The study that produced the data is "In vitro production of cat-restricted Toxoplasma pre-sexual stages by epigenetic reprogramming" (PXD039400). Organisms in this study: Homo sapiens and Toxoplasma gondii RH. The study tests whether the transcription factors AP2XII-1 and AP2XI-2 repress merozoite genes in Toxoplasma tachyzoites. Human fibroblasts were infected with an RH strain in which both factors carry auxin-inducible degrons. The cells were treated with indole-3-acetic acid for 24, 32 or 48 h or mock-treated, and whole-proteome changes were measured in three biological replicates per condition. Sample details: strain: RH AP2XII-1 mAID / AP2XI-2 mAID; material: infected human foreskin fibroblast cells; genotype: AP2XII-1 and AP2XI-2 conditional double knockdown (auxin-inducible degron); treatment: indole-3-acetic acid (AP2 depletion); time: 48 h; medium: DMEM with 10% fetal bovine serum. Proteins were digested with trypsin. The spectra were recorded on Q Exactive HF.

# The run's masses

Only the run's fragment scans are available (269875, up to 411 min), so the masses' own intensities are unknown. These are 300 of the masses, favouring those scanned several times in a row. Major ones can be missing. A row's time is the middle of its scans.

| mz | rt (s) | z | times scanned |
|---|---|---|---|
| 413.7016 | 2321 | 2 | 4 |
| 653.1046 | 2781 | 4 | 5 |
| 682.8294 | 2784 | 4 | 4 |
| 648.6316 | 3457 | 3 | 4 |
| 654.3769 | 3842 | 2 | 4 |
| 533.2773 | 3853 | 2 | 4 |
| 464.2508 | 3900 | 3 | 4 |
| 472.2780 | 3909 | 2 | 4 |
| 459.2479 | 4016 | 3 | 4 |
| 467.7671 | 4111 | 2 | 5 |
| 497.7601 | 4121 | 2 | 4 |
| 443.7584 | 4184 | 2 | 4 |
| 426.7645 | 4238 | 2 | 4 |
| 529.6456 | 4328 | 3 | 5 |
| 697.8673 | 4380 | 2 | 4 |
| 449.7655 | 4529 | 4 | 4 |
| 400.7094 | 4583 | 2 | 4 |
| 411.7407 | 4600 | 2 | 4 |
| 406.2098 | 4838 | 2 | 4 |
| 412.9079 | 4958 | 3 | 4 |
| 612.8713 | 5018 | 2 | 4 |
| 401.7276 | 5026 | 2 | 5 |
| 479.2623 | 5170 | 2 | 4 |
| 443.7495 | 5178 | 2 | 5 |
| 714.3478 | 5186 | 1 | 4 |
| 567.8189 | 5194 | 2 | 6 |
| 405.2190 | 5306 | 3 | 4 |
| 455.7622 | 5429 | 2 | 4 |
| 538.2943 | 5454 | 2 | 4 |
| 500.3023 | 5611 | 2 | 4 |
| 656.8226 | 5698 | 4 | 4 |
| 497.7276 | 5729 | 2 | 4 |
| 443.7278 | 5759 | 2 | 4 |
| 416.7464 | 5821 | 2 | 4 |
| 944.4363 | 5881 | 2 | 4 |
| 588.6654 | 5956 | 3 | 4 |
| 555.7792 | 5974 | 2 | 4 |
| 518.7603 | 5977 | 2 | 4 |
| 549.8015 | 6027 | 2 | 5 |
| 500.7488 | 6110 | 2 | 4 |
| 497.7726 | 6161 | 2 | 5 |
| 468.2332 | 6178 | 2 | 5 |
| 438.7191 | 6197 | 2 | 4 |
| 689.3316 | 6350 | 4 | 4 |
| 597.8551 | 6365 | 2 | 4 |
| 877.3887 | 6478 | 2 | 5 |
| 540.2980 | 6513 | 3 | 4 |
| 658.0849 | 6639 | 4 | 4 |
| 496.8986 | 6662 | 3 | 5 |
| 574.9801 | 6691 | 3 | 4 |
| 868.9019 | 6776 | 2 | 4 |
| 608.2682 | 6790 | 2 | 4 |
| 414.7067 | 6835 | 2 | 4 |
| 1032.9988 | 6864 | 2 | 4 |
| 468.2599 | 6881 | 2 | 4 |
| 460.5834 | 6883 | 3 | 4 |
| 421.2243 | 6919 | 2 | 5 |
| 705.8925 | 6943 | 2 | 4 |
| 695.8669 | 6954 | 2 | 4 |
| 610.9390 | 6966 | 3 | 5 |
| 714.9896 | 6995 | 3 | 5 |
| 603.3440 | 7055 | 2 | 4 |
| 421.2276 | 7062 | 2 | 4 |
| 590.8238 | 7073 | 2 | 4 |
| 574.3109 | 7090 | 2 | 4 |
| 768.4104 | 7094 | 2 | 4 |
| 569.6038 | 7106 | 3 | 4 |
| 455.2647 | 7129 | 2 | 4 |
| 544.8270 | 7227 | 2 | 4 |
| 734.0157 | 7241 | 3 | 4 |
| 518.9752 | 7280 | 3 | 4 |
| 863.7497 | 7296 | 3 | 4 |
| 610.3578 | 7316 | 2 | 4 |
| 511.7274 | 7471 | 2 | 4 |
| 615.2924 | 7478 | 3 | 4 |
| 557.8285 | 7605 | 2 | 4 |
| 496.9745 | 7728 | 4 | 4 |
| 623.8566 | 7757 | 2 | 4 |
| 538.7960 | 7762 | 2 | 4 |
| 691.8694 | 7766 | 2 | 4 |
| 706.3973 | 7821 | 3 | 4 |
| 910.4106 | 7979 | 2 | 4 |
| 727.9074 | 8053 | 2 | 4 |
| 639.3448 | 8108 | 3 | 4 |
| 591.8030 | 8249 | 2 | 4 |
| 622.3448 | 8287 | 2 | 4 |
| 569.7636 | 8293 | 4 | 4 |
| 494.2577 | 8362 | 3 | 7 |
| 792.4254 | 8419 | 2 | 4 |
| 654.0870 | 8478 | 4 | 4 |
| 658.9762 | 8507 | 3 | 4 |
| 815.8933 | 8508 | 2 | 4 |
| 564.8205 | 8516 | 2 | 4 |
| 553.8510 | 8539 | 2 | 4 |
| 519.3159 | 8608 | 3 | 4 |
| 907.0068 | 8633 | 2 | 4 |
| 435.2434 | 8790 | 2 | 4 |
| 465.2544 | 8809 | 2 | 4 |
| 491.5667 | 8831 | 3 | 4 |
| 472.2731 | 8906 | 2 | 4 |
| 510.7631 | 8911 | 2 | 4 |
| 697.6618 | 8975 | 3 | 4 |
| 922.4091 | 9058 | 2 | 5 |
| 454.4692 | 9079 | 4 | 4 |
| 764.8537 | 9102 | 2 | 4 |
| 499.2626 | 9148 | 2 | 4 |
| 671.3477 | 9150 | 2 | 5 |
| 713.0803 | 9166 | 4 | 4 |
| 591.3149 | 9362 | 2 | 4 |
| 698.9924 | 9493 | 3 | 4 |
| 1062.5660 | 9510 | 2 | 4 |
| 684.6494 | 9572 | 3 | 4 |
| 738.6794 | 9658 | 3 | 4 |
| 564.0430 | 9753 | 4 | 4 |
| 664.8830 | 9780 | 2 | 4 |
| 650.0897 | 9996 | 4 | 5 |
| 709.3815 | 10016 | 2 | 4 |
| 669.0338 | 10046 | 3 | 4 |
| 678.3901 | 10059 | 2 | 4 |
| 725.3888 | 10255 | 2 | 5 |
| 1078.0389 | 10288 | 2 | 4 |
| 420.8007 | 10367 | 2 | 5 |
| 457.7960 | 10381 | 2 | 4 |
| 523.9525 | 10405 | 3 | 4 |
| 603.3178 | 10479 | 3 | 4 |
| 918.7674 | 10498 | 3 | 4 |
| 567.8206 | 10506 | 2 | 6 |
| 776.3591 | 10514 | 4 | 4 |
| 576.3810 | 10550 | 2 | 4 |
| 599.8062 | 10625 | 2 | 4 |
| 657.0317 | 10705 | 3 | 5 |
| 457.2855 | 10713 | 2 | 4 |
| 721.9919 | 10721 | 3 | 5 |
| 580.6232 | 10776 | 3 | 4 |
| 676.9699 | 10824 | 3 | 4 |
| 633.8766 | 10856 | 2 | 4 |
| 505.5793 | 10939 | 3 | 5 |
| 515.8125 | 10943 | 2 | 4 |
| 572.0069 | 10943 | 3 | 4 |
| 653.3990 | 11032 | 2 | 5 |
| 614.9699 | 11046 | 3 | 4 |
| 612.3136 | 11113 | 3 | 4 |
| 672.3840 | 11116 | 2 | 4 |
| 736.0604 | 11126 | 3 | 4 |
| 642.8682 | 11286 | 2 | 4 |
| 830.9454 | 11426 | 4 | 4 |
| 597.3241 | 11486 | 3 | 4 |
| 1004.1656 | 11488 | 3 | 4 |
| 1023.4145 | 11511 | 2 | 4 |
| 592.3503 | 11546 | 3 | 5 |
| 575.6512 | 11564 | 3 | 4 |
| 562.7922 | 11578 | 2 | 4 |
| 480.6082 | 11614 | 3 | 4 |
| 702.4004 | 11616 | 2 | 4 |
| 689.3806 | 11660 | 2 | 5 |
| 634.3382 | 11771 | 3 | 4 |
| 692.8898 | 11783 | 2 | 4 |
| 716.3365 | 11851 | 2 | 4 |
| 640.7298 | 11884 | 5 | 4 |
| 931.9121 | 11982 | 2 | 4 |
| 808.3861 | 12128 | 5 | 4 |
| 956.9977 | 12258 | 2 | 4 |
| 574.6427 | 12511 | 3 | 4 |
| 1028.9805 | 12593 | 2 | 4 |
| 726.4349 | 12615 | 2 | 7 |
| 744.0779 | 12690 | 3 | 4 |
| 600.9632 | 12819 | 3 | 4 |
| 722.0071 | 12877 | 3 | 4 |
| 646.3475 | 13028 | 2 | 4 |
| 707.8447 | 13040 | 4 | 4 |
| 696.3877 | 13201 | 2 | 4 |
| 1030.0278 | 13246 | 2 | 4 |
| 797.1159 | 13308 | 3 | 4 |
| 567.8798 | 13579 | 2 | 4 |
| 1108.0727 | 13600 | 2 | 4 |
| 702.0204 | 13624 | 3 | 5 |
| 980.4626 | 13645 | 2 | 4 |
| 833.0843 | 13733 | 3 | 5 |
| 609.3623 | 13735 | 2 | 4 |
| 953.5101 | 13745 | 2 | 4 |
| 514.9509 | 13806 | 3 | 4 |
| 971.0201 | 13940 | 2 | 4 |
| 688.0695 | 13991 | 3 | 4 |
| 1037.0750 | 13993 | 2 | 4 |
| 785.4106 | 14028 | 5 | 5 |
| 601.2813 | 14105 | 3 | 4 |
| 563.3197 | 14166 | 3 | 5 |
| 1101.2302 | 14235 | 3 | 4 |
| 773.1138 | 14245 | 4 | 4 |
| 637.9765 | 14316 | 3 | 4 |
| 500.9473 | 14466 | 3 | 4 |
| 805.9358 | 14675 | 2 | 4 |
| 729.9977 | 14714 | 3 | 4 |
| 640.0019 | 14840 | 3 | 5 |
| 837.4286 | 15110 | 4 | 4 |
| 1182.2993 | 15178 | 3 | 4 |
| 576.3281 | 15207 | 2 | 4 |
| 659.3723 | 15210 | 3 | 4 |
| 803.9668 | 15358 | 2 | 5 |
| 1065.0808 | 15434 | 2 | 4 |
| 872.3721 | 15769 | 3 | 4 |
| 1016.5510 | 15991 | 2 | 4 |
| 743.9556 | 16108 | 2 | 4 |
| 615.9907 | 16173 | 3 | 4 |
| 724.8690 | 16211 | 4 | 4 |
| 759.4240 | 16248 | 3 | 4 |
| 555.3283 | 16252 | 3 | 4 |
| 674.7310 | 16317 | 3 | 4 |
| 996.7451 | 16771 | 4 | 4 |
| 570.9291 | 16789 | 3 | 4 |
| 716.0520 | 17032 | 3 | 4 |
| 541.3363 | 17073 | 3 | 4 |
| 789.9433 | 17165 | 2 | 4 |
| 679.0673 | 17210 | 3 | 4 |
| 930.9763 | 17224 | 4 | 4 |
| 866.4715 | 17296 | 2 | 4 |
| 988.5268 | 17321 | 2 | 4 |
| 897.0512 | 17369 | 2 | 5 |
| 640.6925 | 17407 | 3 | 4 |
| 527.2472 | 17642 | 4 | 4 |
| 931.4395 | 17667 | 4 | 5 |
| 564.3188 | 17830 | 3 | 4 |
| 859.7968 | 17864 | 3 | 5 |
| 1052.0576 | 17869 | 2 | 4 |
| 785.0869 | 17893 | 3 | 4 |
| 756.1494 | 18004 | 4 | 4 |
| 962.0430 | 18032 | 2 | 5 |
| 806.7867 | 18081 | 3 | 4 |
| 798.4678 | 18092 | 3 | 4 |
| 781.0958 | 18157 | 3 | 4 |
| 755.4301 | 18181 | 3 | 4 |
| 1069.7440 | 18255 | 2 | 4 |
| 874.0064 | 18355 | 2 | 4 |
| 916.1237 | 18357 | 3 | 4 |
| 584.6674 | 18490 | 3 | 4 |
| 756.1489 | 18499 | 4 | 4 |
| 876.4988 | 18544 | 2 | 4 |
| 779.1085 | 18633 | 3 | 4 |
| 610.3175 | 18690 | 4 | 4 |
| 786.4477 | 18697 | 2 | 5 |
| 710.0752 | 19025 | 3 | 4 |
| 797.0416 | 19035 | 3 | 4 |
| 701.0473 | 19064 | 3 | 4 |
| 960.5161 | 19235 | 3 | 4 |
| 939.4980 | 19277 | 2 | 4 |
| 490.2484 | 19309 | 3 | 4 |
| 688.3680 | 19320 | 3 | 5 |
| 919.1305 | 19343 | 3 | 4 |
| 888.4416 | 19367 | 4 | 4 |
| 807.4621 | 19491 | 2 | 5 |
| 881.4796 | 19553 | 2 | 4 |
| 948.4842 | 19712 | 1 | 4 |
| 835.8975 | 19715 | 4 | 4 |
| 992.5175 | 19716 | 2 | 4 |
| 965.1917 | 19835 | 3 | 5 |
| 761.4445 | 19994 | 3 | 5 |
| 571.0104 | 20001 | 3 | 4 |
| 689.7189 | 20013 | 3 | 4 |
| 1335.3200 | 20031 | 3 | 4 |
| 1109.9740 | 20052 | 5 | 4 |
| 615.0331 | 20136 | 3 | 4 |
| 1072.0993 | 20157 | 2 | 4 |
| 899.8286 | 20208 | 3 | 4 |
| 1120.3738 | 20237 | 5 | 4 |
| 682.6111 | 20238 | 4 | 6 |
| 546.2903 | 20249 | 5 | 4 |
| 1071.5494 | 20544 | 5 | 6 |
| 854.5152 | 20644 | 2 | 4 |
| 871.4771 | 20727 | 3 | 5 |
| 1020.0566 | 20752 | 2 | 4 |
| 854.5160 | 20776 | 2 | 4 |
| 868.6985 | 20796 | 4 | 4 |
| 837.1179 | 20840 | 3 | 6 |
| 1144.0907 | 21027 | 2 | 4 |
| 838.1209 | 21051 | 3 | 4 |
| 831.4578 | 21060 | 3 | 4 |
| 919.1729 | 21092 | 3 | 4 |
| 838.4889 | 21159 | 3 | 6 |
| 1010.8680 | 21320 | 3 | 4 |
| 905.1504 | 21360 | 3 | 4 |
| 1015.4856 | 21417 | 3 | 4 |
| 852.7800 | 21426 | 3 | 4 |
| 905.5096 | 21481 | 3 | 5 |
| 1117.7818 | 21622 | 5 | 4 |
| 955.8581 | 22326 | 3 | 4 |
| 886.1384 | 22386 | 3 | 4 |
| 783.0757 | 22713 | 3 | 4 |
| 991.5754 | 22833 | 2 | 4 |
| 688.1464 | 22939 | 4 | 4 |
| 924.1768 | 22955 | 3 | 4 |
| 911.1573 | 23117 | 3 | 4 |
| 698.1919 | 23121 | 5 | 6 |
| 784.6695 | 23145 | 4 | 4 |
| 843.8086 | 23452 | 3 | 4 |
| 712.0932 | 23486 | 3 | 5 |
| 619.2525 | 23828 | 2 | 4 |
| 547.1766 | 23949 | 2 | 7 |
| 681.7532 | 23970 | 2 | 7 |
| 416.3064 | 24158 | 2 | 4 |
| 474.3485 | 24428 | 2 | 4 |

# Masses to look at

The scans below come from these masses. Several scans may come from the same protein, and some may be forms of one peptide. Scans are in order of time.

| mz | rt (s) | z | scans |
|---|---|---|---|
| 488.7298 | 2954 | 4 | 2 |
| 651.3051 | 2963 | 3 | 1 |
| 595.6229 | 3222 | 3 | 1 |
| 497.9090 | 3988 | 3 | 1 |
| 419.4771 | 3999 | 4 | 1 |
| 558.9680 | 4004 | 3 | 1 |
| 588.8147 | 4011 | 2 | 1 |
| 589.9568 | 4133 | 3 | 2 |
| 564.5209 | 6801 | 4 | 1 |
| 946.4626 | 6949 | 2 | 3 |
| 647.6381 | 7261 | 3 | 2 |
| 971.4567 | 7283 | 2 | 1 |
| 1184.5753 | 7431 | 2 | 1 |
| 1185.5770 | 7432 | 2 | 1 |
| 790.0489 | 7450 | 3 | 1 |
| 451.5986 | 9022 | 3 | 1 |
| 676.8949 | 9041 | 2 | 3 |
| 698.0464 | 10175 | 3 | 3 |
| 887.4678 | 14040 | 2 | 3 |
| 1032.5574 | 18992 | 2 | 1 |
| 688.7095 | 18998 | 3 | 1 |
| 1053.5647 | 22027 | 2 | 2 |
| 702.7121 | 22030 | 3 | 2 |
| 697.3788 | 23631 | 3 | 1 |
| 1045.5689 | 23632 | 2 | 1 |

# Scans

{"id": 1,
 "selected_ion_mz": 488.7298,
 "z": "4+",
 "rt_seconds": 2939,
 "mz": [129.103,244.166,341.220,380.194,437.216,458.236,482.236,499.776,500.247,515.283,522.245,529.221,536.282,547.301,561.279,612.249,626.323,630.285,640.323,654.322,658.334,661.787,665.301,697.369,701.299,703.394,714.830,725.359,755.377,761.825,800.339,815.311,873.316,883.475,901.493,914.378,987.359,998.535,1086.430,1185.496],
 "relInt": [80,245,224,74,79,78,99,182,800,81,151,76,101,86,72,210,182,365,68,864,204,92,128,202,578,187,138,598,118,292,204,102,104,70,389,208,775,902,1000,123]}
What each peak is:
244.17,y2 +PK
515.28,y5 +GDV
883.48,y8 +RPN[+0.9840]
522.25,y9++ +C[+57.0215]
665.30,y12++ +NGD
714.83,y13++ +V
661.79,b12++
129.10,y1-H2O
Plausible peptides:
- SGELHVNGDC[+57.0215]RPN[+0.9840]GDVPK, fair, 80%
- SGELHVN[+0.9840]GDC[+57.0215]RPNGDVPK, speculative, 10%
- anything else, speculative, 10%
Positional isomers that this scan does not fully resolve.
Protein: tRNA binding domain-containing protein (TGVEG_223140, V4Z3K0, Toxoplasma gondii)

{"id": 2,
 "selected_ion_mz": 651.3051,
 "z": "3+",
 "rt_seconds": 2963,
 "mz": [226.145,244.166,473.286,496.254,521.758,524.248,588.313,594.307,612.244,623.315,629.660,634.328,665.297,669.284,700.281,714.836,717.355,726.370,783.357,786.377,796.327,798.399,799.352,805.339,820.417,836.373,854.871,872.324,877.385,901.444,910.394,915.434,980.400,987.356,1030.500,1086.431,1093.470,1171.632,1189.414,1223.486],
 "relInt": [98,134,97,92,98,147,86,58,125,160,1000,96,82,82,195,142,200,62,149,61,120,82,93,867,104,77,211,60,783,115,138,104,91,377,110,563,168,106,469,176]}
What each peak is:
244.17,y2 +PK
726.37,y7
521.76,y9++ +C[+57.0215]R
665.30,y12++ +N[+0.9840]GD
714.84,y13++ +V
783.36,y14++ +H
524.25,b5
623.32,b6 +V
910.39,b9 +N[+0.9840]GD
805.34,b15++
854.87,b16++ +V
796.33,b15-H2O++
496.25,a5
Plausible peptides:
- SGELHVN[+0.9840]GDC[+57.0215]RPNGDVPK, fair, 80%
- anything else, speculative, 20%
Protein: tRNA binding domain-containing protein (TGVEG_223140, V4Z3K0, Toxoplasma gondii), if the peptide is right

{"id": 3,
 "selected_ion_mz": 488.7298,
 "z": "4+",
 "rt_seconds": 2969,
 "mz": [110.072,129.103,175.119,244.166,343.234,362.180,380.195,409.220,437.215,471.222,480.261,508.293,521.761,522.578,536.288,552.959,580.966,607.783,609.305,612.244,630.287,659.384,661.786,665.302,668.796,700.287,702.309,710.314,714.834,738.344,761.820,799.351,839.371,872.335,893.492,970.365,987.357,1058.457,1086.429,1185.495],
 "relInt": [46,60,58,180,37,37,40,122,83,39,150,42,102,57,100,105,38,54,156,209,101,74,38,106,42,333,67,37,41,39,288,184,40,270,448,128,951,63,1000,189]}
What each peak is:
244.17,y2 +PK
343.23,y3 +V
521.76,y9++
607.78,y11++ +GD
665.30,y12++ +N[+0.9840]
714.83,y13++ +V
522.58,y14+++ +H
738.34,b7
129.10,y1-H2O
710.31,b13-H2O++
110.07,Imm-H
Plausible peptides:
- SGELHVN[+0.9840]GDC[+57.0215]RPNGDVPK, good, 90%
Protein: tRNA binding domain-containing protein (TGVEG_223140, V4Z3K0, Toxoplasma gondii)

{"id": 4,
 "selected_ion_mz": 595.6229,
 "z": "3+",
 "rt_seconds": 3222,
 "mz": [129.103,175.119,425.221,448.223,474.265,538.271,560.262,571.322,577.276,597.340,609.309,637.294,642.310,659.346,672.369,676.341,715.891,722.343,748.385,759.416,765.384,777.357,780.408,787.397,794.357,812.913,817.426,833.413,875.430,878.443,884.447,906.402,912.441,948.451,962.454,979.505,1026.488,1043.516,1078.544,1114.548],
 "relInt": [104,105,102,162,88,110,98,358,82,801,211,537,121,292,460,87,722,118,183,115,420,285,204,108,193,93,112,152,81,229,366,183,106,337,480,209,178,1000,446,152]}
What each peak is:
175.12,y1 +R
474.27,y4 +IGE
571.32,y5 +P
672.37,y6 +T
787.40,y7 +D
884.45,y8 +P
1078.54,y10 +PP
Plausible peptides:
- C[+57.0215]ELM[+15.9949]RPPPDTPIGER via the M+1 peak, firm, 98%
Protein: tRNA binding domain-containing protein (TGVEG_223140, V4Z3K0, Toxoplasma gondii)

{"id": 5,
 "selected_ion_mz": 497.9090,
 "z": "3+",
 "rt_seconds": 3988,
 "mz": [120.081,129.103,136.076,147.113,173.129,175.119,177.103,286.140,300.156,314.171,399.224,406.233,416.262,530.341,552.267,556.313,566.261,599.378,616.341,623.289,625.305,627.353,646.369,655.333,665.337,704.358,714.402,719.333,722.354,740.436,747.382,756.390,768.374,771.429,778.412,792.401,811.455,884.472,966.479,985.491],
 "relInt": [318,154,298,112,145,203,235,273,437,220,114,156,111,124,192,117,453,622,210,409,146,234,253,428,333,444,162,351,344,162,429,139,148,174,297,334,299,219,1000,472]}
What each peak is:
147.11,y1 +K
406.23,y4 +ATS
566.26,y5 +C[+57.0215]
665.34,y6 +V
778.41,y7 +L
966.48,y9 +GM
552.27,y10++ +H
129.10,y1-H2O
177.10,a2
120.08,Imm-F
Plausible peptides:
- GFPSHGMLVC[+57.0215]ATSK, firm, 99%
Protein: tRNA binding domain-containing protein (TGVEG_223140, V4Z3K0, Toxoplasma gondii)

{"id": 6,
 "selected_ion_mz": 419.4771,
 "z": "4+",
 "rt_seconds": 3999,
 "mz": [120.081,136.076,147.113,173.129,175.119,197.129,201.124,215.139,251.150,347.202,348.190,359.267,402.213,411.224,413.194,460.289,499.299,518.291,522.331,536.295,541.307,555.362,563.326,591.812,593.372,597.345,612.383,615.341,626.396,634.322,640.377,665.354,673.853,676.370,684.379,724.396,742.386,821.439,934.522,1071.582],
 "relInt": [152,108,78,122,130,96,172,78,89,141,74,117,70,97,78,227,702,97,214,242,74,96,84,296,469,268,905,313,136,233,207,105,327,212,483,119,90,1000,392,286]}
What each peak is:
175.12,y1 +R
347.20,y3 +AT
460.29,y4 +L
597.35,y5 +H
684.38,y6 +S
821.44,y7 +H
411.22,y7++
934.52,y8 +L
1071.58,y9 +H
536.30,y9++
673.85,y11++ +FQ
402.21,y7-H2O++
591.81,y10-NH3++
173.13,internal SL-CO
201.12,internal SL
251.15,internal HL
348.19,internal SLF
413.19,internal FQH
120.08,Imm-F
Plausible peptides:
- GASLFQHLHSHLATR, firm, 99%
Protein: tRNA binding domain-containing protein (TGVEG_223140, V4Z3K0, Toxoplasma gondii)

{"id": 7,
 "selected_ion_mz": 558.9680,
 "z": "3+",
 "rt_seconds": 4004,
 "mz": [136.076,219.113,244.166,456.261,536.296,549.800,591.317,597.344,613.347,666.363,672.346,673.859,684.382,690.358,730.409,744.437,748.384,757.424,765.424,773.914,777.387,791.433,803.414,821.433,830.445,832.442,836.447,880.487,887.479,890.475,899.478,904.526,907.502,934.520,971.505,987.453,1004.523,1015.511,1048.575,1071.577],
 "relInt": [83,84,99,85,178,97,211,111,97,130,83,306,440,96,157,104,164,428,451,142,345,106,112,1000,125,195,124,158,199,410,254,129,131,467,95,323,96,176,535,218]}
The same neutral mass as scan 6, at another charge and at about the same time. Shared peaks include scan 6's y5, y6, y7, y8, y9, y9++ and y11++.
What each peak is:
597.34,y5
684.38,y6 +S
821.43,y7 +H
934.52,y8 +L
1071.58,y9 +H
536.30,y9++
673.86,y11++ +FQ
730.41,y12++ +L
773.91,y13++ +S
666.36,y6-H2O
803.41,y7-H2O
591.32,y10-H2O++
836.45,b8-H2O
Plausible peptides:
- GASLFQHLHSHLATR, firm, 99%
Protein: tRNA binding domain-containing protein (TGVEG_223140, V4Z3K0, Toxoplasma gondii)

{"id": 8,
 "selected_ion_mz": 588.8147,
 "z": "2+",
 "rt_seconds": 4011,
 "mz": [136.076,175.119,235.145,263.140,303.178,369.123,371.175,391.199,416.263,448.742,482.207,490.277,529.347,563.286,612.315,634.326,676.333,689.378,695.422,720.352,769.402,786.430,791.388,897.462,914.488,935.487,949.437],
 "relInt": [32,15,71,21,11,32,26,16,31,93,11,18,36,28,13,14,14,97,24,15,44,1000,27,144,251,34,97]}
What each peak is:
175.12,y1 +R
303.18,y2 +Q
416.26,y3 +L
529.35,y4 +L
689.38,y5 +C[+57.0215]
786.43,y6 +P
914.49,y7 +Q
263.14,b2 +YV
391.20,b3 +Q
769.40,y6-NH3
897.46,y7-NH3
235.15,a2
371.18,internal PC[+57.0215]L
612.32,internal PC[+57.0215]LLQ
136.08,Imm-Y
Plausible peptides:
- YVQPC[+57.0215]LLQR, firm, 99%
Protein: tRNA binding domain-containing protein (TGVEG_223140, V4Z3K0, Toxoplasma gondii)

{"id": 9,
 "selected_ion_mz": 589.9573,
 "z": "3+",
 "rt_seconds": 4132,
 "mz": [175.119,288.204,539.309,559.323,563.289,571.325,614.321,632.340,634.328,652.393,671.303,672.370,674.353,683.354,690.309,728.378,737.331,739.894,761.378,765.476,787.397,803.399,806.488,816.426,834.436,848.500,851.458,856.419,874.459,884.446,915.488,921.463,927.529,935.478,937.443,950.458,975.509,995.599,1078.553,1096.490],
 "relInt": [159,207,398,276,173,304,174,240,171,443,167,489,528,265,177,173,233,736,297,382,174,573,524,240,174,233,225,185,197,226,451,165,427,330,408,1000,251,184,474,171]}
What each peak is:
175.12,y1 +R
571.33,y5
672.37,y6 +T
787.40,y7 +D
884.45,y8 +P
1078.55,y10 +PP
683.35,y12++ +MR
739.89,y13++ +L
690.31,b5
1096.49,b9
674.35,y12-H2O++
Plausible peptides:
- C[+57.0215]ELMRPPPDTPIGER, firm, 99%
Protein: tRNA binding domain-containing protein (TGVEG_223140, V4Z3K0, Toxoplasma gondii)
Likely interfering peptide: KNELENQM[+15.9949]LLNLHR, 3+, precursor 589.98. Ions: y4 539.31, b5 614.32, y5 652.39, y6 765.48, b7 856.42

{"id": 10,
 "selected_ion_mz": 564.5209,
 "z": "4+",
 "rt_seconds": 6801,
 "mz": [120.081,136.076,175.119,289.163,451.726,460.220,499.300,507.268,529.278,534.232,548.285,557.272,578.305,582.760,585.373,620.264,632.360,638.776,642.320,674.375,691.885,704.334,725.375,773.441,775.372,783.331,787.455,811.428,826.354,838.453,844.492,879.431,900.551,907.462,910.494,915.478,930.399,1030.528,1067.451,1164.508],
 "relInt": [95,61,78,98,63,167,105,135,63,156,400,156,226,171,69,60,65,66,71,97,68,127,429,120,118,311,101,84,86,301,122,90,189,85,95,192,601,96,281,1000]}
What each peak is:
175.12,y1 +R
289.16,y2 +N
620.26,y5 +TDD
783.33,y6 +Y
930.40,y7 +F
1067.45,y8 +H
534.23,y8++
1164.51,y9 +P
582.76,y9++
460.22,b4-H2O
557.27,b5-H2O
775.37,b7-H2O
120.08,Imm-F
136.08,Imm-Y
Plausible peptides:
- EGKYPFAAVQPHFYTDDNR, good, 90%
Protein: tRNA binding domain-containing protein (TGVEG_223140, V4Z3K0, Toxoplasma gondii)

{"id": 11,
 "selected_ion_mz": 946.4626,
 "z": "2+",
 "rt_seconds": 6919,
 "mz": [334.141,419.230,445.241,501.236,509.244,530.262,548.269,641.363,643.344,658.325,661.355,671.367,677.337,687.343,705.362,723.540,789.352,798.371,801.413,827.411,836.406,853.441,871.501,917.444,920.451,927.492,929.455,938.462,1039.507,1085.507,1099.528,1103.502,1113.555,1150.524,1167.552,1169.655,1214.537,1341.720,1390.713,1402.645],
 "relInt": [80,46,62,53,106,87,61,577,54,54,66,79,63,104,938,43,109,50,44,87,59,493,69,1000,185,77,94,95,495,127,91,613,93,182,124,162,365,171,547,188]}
What each peak is:
509.24,y4
705.36,y6 +PV
917.44,y8 +PD
1103.50,y10 +GE
548.27,b5
661.36,b6 +L
445.24,y4-CH4SO
641.36,y6-CH4SO
687.34,y6-H2O
853.44,y8-CH4SO
1039.51,y10-CH4SO
1085.51,y10-H2O
1214.54,y11-NH3
530.26,b5-H2O
643.34,b6-H2O
334.14,internal FEG
Plausible peptides:
- LTFEGLQGEPDPVM[+15.9949]NTK, good, 90%
Protein: tRNA binding domain-containing protein (TGVEG_223140, V4Z3K0, Toxoplasma gondii)

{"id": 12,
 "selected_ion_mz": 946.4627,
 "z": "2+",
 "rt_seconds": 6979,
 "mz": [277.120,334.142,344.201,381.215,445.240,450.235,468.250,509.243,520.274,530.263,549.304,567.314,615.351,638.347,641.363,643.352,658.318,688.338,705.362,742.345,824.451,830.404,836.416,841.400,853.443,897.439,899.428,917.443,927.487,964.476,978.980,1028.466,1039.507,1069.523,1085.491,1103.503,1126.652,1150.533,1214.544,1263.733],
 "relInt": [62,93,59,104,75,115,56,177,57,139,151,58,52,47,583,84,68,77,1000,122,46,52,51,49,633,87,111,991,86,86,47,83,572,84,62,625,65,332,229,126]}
Same precursor as scan 11. Shared peaks include that scan's y4, y6, y8 and y10.
What each peak is:
509.24,y4
705.36,y6 +PV
917.44,y8 +PD
1103.50,y10 +GE
445.24,y4-CH4SO
641.36,y6-CH4SO
688.34,y6-NH3
853.44,y8-CH4SO
899.43,y8-H2O
1028.47,y9-H2O
1039.51,y10-CH4SO
1085.49,y10-H2O
1214.54,y11-NH3
830.40,y15-H2O++
344.20,b3-H2O
530.26,b5-H2O
643.35,b6-H2O
277.12,internal FE
334.14,internal FEG
Plausible peptides:
- LTFEGLQGEPDPVM[+15.9949]NTK, good, 90%
Protein: tRNA binding domain-containing protein (TGVEG_223140, V4Z3K0, Toxoplasma gondii)

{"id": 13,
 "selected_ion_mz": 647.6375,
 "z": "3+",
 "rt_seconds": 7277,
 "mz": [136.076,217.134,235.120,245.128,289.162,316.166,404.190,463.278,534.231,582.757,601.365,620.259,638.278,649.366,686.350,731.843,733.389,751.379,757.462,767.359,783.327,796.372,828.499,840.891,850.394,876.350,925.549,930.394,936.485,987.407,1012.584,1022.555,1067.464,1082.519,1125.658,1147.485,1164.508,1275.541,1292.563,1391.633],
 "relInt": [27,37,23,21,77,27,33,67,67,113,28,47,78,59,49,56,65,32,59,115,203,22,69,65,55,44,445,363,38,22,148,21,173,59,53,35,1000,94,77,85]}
Relative to scan 10, this peptide measures about 314.16 Da lighter. The peaks in common include that scan's y2, y5, y6, y7, y8, y8++, y9 and y9++.
What each peak is:
289.16,y2 +NR
404.19,y3 +D
620.26,y5 +TD
783.33,y6 +Y
930.39,y7 +F
1067.46,y8 +H
534.23,y8++
1164.51,y9 +P
582.76,y9++
1292.56,y10 +Q
1391.63,y11 +V
731.84,y12++ +A
767.36,y13++ +A
840.89,y14++ +F
1147.49,y9-NH3
1275.54,y10-NH3
638.28,y10-NH3++
217.13,internal PF-CO
235.12,internal PH
245.13,internal PF
316.17,internal PFA
136.08,Imm-Y
Plausible peptides:
- YPFAAVQPHFYTDDNR, firm, 99%
Protein: tRNA binding domain-containing protein (TGVEG_223140, V4Z3K0, Toxoplasma gondii)

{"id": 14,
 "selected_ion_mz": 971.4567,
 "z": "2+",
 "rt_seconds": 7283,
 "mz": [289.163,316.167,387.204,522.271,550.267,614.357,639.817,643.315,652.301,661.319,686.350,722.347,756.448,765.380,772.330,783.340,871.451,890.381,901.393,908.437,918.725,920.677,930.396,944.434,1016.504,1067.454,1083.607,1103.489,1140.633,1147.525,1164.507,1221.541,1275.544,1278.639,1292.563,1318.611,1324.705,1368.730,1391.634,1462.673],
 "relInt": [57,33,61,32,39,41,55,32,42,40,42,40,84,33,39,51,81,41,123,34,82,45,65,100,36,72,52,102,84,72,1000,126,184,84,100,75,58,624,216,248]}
What each peak is:
289.16,y2 +NR
930.40,y7
1067.45,y8 +H
1164.51,y9 +P
1292.56,y10 +Q
1391.63,y11 +V
1462.67,y12 +A
550.27,b5
661.32,b11++
1275.54,y10-NH3
522.27,a5
316.17,internal PFA
387.20,internal PFAA
Plausible peptides:
- YPFAAVQPHFYTDDNR via the M+1 peak, firm, 99%
Protein: tRNA binding domain-containing protein (TGVEG_223140, V4Z3K0, Toxoplasma gondii)

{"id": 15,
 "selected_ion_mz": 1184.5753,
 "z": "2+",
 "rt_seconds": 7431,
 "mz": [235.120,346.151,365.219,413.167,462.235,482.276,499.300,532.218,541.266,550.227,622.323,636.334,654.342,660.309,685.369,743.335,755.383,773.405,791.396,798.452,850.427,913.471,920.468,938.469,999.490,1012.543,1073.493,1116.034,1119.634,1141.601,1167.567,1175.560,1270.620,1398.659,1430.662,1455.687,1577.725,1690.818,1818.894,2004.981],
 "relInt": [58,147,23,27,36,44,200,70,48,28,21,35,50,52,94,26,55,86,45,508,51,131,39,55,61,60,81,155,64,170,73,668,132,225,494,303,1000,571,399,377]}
What each peak is:
499.30,y4
685.37,y6 +GE
798.45,y7 +I
913.47,y8 +D
1012.54,y9 +V
1141.60,y10 +E
1270.62,y11 +E
1430.66,y12 +C[+57.0215]
1577.73,y13 +F
1690.82,y14 +L
1818.89,y15 +K
2004.98,y17 +AD
1116.03,y19++ +PE
235.12,b2 +HP
550.23,b5 +EAD
791.40,b7 +KL
938.47,b8 +F
482.28,y4-NH3
346.15,b3-H2O
532.22,b5-H2O
660.31,b6-H2O
773.41,b7-H2O
920.47,b8-H2O
1175.56,precursor-H2O++
413.17,internal PEAD
541.27,internal PEADK
Plausible peptides:
- HPEADKLFC[+57.0215]EEVDIGEPQVR, good, 90%
Protein: tRNA binding domain-containing protein (TGVEG_223140, V4Z3K0, Toxoplasma gondii)

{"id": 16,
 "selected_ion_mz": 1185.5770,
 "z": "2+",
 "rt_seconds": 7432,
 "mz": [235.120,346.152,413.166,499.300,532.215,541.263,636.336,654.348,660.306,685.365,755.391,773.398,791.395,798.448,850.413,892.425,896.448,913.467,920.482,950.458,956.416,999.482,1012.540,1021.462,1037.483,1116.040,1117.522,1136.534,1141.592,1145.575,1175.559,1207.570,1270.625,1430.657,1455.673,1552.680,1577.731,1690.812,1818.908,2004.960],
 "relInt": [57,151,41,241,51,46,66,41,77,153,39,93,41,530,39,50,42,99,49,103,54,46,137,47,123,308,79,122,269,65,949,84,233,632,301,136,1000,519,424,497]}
What each peak is:
499.30,y4
685.37,y6 +GE
798.45,y7 +I
913.47,y8 +D
1012.54,y9 +V
1141.59,y10 +E
1270.63,y11 +E
1430.66,y12 +C[+57.0215]
1577.73,y13 +F
1690.81,y14 +L
1818.91,y15 +K
2004.96,y17 +AD
1116.04,y19++ +PE
235.12,b2 +HP
1455.67,b12
896.45,y8-NH3
346.15,b3-H2O
532.22,b5-H2O
660.31,b6-H2O
773.40,b7-H2O
1552.68,b13-H2O
1175.56,precursor-H2O++
413.17,internal PEAD
541.26,internal PEADK
654.35,internal PEADKL
Plausible peptides:
- HPEADKLFC[+57.0215]EEVDIGEPQVR via the M+2 peak, firm, 99%
Protein: tRNA binding domain-containing protein (TGVEG_223140, V4Z3K0, Toxoplasma gondii)

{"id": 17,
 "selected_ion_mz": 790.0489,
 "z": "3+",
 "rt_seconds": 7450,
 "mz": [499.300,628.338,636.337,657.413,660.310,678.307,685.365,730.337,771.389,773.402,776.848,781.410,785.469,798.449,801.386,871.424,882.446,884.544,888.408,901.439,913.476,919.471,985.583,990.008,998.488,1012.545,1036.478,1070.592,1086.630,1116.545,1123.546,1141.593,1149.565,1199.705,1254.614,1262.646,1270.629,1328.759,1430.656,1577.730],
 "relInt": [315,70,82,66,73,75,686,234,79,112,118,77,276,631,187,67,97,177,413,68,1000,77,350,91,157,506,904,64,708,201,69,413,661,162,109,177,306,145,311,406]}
The same neutral mass as scan 15, at another charge and at about the same time. Recurring here: scan 15's y6, y7, y8, y9, y10, y11, y12 and y13.
What each peak is:
499.30,y4
628.34,y5 +E
685.37,y6 +G
798.45,y7 +I
913.48,y8 +D
1012.55,y9 +V
1141.59,y10 +E
1270.63,y11 +E
1430.66,y12 +C[+57.0215]
1577.73,y13 +F
901.44,y15-NH3++
660.31,b6-H2O
773.40,b7-H2O
776.85,b13-H2O++
Plausible peptides:
- HPEADKLFC[+57.0215]EEVDIGEPQVR, firm, 99%
Protein: tRNA binding domain-containing protein (TGVEG_223140, V4Z3K0, Toxoplasma gondii)

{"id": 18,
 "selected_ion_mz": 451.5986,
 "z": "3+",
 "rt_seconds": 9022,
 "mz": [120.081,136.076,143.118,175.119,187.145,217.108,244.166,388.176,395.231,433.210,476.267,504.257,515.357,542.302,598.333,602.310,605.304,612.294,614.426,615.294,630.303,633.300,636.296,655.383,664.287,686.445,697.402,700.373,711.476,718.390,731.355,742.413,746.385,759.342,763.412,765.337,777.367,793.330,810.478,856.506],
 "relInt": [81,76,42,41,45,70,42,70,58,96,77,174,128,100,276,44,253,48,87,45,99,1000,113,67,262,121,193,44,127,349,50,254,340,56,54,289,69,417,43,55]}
What each peak is:
515.36,y5
614.43,y6 +V
711.48,y7 +P
Plausible peptides:
- AQEAELPVLLAAK, good, 90%
Protein: tRNA binding domain-containing protein (TGVEG_223140, V4Z3K0, Toxoplasma gondii)

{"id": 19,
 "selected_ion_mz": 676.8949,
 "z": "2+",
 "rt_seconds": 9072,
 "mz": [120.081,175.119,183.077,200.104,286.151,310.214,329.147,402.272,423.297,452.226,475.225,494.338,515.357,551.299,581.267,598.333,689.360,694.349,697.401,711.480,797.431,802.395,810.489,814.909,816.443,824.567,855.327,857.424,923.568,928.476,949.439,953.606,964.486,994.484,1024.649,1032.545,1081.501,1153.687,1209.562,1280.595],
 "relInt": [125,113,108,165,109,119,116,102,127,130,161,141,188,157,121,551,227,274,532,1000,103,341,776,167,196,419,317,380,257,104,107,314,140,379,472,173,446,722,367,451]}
What each peak is:
402.27,y4
515.36,y5 +L
711.48,y7 +PV
824.57,y8 +L
953.61,y9 +E
1024.65,y10 +A
1153.69,y11 +E
200.10,b2 +AQ
329.15,b3 +E
183.08,b2-NH3
310.21,internal LPV
423.30,internal LPVL
494.34,internal PVLLA
Plausible peptides:
- AQEAELPVLLAAK, firm, 99%
Protein: tRNA binding domain-containing protein (TGVEG_223140, V4Z3K0, Toxoplasma gondii)

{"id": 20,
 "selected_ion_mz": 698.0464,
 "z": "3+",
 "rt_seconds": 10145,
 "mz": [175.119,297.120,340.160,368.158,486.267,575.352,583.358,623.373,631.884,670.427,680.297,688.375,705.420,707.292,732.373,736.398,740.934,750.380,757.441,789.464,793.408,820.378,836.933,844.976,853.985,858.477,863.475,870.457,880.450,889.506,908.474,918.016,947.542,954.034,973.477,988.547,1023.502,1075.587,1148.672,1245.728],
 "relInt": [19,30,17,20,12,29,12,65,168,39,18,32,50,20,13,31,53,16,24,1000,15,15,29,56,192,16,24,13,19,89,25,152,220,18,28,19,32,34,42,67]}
What each peak is:
175.12,y1 +R
670.43,y6
583.36,y10++
631.88,y11++ +P
705.42,y12++ +F
740.93,y13++ +A
789.46,y14++ +P
853.99,y15++ +E
889.51,y16++ +A
918.02,y17++ +G
1148.67,y10-NH3
1245.73,y11-NH3
623.37,y11-NH3++
844.98,y15-H2O++
297.12,b4-H2O
368.16,b5-H2O
Plausible peptides:
- EGAGAEPAFPPLREPATILR, firm, 99%
Protein: tRNA binding domain-containing protein (TGVEG_223140, V4Z3K0, Toxoplasma gondii)

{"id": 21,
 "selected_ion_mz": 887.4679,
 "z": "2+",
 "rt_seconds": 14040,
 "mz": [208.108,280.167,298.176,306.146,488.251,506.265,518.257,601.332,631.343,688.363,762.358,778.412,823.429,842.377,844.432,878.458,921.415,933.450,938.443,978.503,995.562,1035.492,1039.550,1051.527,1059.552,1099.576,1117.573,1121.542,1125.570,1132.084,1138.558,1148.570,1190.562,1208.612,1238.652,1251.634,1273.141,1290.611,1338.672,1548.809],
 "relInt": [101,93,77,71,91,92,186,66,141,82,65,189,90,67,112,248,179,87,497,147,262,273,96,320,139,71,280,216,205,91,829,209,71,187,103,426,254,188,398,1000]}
What each peak is:
518.26,y5
631.34,y6 +L
778.41,y7 +F
938.44,y8 +C[+57.0215]
1051.53,y9 +L
1138.56,y10 +S
1251.63,y11 +L
1338.67,y12 +S
1548.81,y14 +PL
823.43,y15++ +P
921.42,y8-NH3
1121.54,y10-NH3
208.11,b2-H2O
306.15,b3-NH3
506.27,b5-NH3
978.50,b9-H2O
1125.57,b10-H2O
1238.65,b11-H2O
878.46,precursor-H2O++
280.17,internal PLS-H2O
298.18,internal PLS
Plausible peptides:
- QPPLSLSLC[+57.0215]FLGNEAK, firm, 99%
Protein: tRNA binding domain-containing protein (TGVEG_223140, V4Z3K0, Toxoplasma gondii)

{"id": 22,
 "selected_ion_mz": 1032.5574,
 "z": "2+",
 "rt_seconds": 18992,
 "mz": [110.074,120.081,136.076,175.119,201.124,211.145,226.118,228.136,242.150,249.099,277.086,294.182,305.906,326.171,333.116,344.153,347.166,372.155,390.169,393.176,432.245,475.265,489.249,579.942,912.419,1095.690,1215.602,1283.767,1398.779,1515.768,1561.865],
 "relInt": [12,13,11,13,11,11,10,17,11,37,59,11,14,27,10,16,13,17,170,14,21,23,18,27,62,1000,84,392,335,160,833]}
What each peak is:
175.12,y1 +R
1095.69,y11
1283.77,y13 +ST
1398.78,y14 +D
1561.87,y15 +Y
277.09,b2 +M[+15.9949]E
390.17,b3 +L
326.17,b3-CH4SO
372.16,b3-H2O
201.12,internal TV
136.08,Imm-Y
Plausible peptides:
- M[+15.9949]ELIYDSTPAALATVLLAR, good, 90%
Protein: tRNA binding domain-containing protein (TGVEG_223140, V4Z3K0, Toxoplasma gondii)

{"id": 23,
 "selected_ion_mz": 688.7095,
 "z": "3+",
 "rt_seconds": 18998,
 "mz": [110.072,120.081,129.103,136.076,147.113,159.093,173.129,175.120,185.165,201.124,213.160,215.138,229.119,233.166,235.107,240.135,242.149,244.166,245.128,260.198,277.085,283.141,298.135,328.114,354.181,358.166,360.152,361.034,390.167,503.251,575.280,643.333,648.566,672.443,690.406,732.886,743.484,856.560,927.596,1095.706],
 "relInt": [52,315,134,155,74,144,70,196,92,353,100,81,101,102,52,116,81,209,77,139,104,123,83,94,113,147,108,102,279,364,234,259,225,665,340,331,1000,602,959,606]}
The same neutral mass as scan 22, at another charge and at about the same time. The peaks in common include that scan's b2, b3, y1 and y11.
What each peak is:
175.12,y1 +R
672.44,y6
743.48,y7 +A
856.56,y8 +L
927.60,y9 +A
1095.71,y11 +PA
277.09,b2 +M[+15.9949]E
390.17,b3 +L
503.25,b4 +I
173.13,internal TV-CO
185.17,internal VL-CO
201.12,internal TV
213.16,internal VL
240.14,internal PAA
136.08,Imm-Y
Plausible peptides:
- M[+15.9949]ELIYDSTPAALATVLLAR, firm, 99%
Protein: tRNA binding domain-containing protein (TGVEG_223140, V4Z3K0, Toxoplasma gondii)

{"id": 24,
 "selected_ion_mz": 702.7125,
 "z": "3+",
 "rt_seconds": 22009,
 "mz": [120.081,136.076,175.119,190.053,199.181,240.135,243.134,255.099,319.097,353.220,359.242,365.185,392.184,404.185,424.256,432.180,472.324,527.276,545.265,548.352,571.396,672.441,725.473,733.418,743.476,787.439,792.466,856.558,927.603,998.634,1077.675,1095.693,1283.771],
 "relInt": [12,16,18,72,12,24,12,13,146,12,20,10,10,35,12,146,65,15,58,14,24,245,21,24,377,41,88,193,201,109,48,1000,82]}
Compared with scan 23, this peptide measures about 42.01 Da heavier. Shared peaks include that scan's y1, y6, y7, y8, y9 and y11. Shifted by that mass: scan 23's b2 to 319.10, b3 to 432.18, b4 to 545.27.
What each peak is:
175.12,y1 +R
359.24,y3 +LA
472.32,y4 +L
571.40,y5 +V
672.44,y6 +T
743.48,y7 +A
856.56,y8 +L
927.60,y9 +A
998.63,y10 +A
1095.69,y11 +P
548.35,y11++
1283.77,y13 +ST
190.05,b1 +[+42.0106]-M[+15.9949]
319.10,b2 +E
432.18,b3 +L
545.27,b4 +I
725.47,y7-H2O
1077.68,y11-H2O
255.10,b2-CH4SO
404.19,a3
240.14,internal PAA
243.13,internal EL
353.22,internal PAAL
392.18,internal IYD
424.26,internal PAALA
136.08,Imm-Y
Plausible peptides:
- [+42.0106]-M[+15.9949]ELIYDSTPAALATVLLAR, firm, 99%
Protein: tRNA binding domain-containing protein (TGVEG_223140, V4Z3K0, Toxoplasma gondii)

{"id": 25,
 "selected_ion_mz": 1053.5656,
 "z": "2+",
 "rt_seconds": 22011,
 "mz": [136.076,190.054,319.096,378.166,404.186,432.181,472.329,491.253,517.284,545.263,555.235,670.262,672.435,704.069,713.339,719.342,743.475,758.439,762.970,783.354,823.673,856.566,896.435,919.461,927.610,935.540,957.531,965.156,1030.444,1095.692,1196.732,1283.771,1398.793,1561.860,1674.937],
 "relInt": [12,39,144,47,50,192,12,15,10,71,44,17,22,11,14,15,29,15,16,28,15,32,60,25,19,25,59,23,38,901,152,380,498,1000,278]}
Same neutral mass as scan 24, at another charge and at about the same time. Recurring here: scan 24's b4, y4, y6, y7, y8, y9, y11 and y13.
What each peak is:
472.33,y4
672.44,y6 +TV
743.48,y7 +A
856.57,y8 +L
927.61,y9 +A
1095.69,y11 +PA
1196.73,y12 +T
1283.77,y13 +S
1398.79,y14 +D
1561.86,y15 +Y
1674.94,y16 +I
190.05,b1 +[+42.0106]-M[+15.9949]
319.10,b2 +E
432.18,b3 +L
545.26,b4 +I
404.19,a3
136.08,Imm-Y
Plausible peptides:
- [+42.0106]-M[+15.9949]ELIYDSTPAALATVLLAR, firm, 99%
Protein: tRNA binding domain-containing protein (TGVEG_223140, V4Z3K0, Toxoplasma gondii)

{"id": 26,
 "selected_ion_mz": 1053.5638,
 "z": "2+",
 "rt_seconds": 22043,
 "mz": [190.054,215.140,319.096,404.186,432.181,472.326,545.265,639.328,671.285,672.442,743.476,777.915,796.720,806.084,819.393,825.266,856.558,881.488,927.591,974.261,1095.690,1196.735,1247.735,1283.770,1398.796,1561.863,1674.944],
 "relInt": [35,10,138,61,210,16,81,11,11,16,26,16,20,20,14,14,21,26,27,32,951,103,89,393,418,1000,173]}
The same neutral mass as scan 24, at another charge. The peaks in common include scan 24's b3, b4, y4, y6, y7, y8, y11 and y13.
What each peak is:
472.33,y4
672.44,y6 +TV
743.48,y7 +A
856.56,y8 +L
1095.69,y11 +PAA
1196.74,y12 +T
1283.77,y13 +S
1398.80,y14 +D
1561.86,y15 +Y
1674.94,y16 +I
190.05,b1 +[+42.0106]-M[+15.9949]
319.10,b2 +E
432.18,b3 +L
545.27,b4 +I
404.19,a3
Plausible peptides:
- [+42.0106]-M[+15.9949]ELIYDSTPAALATVLLAR, firm, 99%
Protein: tRNA binding domain-containing protein (TGVEG_223140, V4Z3K0, Toxoplasma gondii)

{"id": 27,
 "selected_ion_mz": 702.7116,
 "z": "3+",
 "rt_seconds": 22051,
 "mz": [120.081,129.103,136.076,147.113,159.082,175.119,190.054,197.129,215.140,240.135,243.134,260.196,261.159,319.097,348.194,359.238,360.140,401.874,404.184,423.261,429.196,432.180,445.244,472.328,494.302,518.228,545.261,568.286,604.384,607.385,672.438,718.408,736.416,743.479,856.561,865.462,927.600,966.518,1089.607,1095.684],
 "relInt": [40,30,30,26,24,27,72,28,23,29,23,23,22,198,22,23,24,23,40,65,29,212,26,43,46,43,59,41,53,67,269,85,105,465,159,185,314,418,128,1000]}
The same neutral mass as scan 26, in a different charge state and at about the same time. Recurring here: that scan's b2, b3, b4, y4, y6, y7, y8 and y11.
What each peak is:
175.12,y1 +R
359.24,y3 +LA
472.33,y4 +L
672.44,y6 +TV
743.48,y7 +A
856.56,y8 +L
927.60,y9 +A
1095.68,y11 +PA
190.05,b1 +[+42.0106]-M[+15.9949]
319.10,b2 +E
432.18,b3 +L
545.26,b4 +I
404.18,a3
215.14,internal EL-CO
240.14,internal PAA
243.13,internal EL
136.08,Imm-Y
Plausible peptides:
- [+42.0106]-M[+15.9949]ELIYDSTPAALATVLLAR, firm, 99%
Protein: tRNA binding domain-containing protein (TGVEG_223140, V4Z3K0, Toxoplasma gondii)

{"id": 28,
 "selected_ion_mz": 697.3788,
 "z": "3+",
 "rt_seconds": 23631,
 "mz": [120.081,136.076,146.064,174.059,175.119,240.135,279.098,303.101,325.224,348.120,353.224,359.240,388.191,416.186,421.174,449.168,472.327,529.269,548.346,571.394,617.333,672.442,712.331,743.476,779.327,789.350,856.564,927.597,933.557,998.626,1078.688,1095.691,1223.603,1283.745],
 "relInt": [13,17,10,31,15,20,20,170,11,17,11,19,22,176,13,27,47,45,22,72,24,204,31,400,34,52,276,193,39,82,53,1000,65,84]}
Compared with scan 27, the neutral mass is about 16.00 Da lighter. Recurring here: scan 27's y1, y3, y4, y6, y7, y8, y9 and y11. Shifted by that mass: that scan's b1 to 174.06, b2 to 303.10, b3 to 416.19, b4 to 529.27.
What each peak is:
175.12,y1 +R
359.24,y3 +LA
472.33,y4 +L
571.39,y5 +V
672.44,y6 +T
743.48,y7 +A
856.56,y8 +L
927.60,y9 +A
1095.69,y11 +PA
548.35,y11++
174.06,b1 +[+42.0106]-M
303.10,b2 +E
416.19,b3 +L
529.27,b4 +I
789.35,b6-H2O
146.06,a1
388.19,a3
240.14,internal PAA
279.10,internal YD
136.08,Imm-Y
Plausible peptides:
- [+42.0106]-MELIYDSTPAALATVLLAR, firm, 99%
Protein: tRNA binding domain-containing protein (TGVEG_223140, V4Z3K0, Toxoplasma gondii)

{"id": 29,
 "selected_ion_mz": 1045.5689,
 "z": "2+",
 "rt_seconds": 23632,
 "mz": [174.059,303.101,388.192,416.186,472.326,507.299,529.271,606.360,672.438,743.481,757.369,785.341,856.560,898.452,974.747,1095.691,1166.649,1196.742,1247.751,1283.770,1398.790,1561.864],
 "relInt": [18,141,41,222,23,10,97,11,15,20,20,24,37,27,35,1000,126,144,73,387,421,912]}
The same neutral mass as scan 28, in a different charge state and at about the same time. Recurring here: scan 28's b2, b3, b4, y4, y6, y7, y8 and y11.
What each peak is:
472.33,y4
672.44,y6 +TV
743.48,y7 +A
856.56,y8 +L
1095.69,y11 +PAA
1196.74,y12 +T
1283.77,y13 +S
1398.79,y14 +D
1561.86,y15 +Y
174.06,b1 +[+42.0106]-M
303.10,b2 +E
416.19,b3 +L
529.27,b4 +I
388.19,a3
Plausible peptides:
- [+42.0106]-MELIYDSTPAALATVLLAR, firm, 99%
Protein: tRNA binding domain-containing protein (TGVEG_223140, V4Z3K0, Toxoplasma gondii)

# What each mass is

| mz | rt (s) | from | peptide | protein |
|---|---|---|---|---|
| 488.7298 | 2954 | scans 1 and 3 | SGELHVN[+0.9840]GDC[+57.0215]RPNGDVPK | tRNA binding domain-containing protein (V4Z3K0) |
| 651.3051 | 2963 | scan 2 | SGELHVN[+0.9840]GDC[+57.0215]RPNGDVPK (uncertain) | tRNA binding domain-containing protein (V4Z3K0), if the peptide is right |
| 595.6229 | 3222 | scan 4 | C[+57.0215]ELM[+15.9949]RPPPDTPIGER via the M+1 peak | tRNA binding domain-containing protein (V4Z3K0) |
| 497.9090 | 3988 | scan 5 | GFPSHGMLVC[+57.0215]ATSK | tRNA binding domain-containing protein (V4Z3K0) |
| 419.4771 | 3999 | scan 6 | GASLFQHLHSHLATR | tRNA binding domain-containing protein (V4Z3K0) |
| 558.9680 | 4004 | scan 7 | GASLFQHLHSHLATR | tRNA binding domain-containing protein (V4Z3K0) |
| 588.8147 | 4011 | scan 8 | YVQPC[+57.0215]LLQR | tRNA binding domain-containing protein (V4Z3K0) |
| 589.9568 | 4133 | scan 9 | C[+57.0215]ELMRPPPDTPIGER | tRNA binding domain-containing protein (V4Z3K0) |
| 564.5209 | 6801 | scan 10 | EGKYPFAAVQPHFYTDDNR | tRNA binding domain-containing protein (V4Z3K0) |
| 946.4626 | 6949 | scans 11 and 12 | LTFEGLQGEPDPVM[+15.9949]NTK | tRNA binding domain-containing protein (V4Z3K0) |
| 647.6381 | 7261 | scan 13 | YPFAAVQPHFYTDDNR | tRNA binding domain-containing protein (V4Z3K0) |
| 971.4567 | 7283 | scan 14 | YPFAAVQPHFYTDDNR via the M+1 peak | tRNA binding domain-containing protein (V4Z3K0) |
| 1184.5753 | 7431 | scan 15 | HPEADKLFC[+57.0215]EEVDIGEPQVR | tRNA binding domain-containing protein (V4Z3K0) |
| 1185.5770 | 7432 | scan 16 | HPEADKLFC[+57.0215]EEVDIGEPQVR via the M+2 peak | tRNA binding domain-containing protein (V4Z3K0) |
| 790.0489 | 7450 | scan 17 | HPEADKLFC[+57.0215]EEVDIGEPQVR | tRNA binding domain-containing protein (V4Z3K0) |
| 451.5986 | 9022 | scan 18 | AQEAELPVLLAAK | tRNA binding domain-containing protein (V4Z3K0) |
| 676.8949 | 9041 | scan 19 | AQEAELPVLLAAK | tRNA binding domain-containing protein (V4Z3K0) |
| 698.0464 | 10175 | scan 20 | EGAGAEPAFPPLREPATILR | tRNA binding domain-containing protein (V4Z3K0) |
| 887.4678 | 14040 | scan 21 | QPPLSLSLC[+57.0215]FLGNEAK | tRNA binding domain-containing protein (V4Z3K0) |
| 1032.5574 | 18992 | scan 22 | M[+15.9949]ELIYDSTPAALATVLLAR | tRNA binding domain-containing protein (V4Z3K0) |
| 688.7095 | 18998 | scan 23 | M[+15.9949]ELIYDSTPAALATVLLAR | tRNA binding domain-containing protein (V4Z3K0) |
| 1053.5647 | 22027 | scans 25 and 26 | [+42.0106]-M[+15.9949]ELIYDSTPAALATVLLAR | tRNA binding domain-containing protein (V4Z3K0) |
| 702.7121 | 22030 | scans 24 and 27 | [+42.0106]-M[+15.9949]ELIYDSTPAALATVLLAR | tRNA binding domain-containing protein (V4Z3K0) |
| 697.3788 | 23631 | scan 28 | [+42.0106]-MELIYDSTPAALATVLLAR | tRNA binding domain-containing protein (V4Z3K0) |
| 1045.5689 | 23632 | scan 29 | [+42.0106]-MELIYDSTPAALATVLLAR | tRNA binding domain-containing protein (V4Z3K0) |

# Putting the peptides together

- Scans 1, 3, 4, 5, 6, 7, 8, 9, 10, 11, 12, 13, 14, 15, 16, 17, 18, 19, 20, 21, 22, 23, 24, 25, 26, 27, 28 and 29: 13 peptides of tRNA binding domain-containing protein (TGVEG_223140, V4Z3K0, Toxoplasma gondii). These scans cover residues 1-44, 49-81, 131-145, 245-262, 325-344, 377-390 and 395-445 of its 472 residues. Scan 2 may belong here too.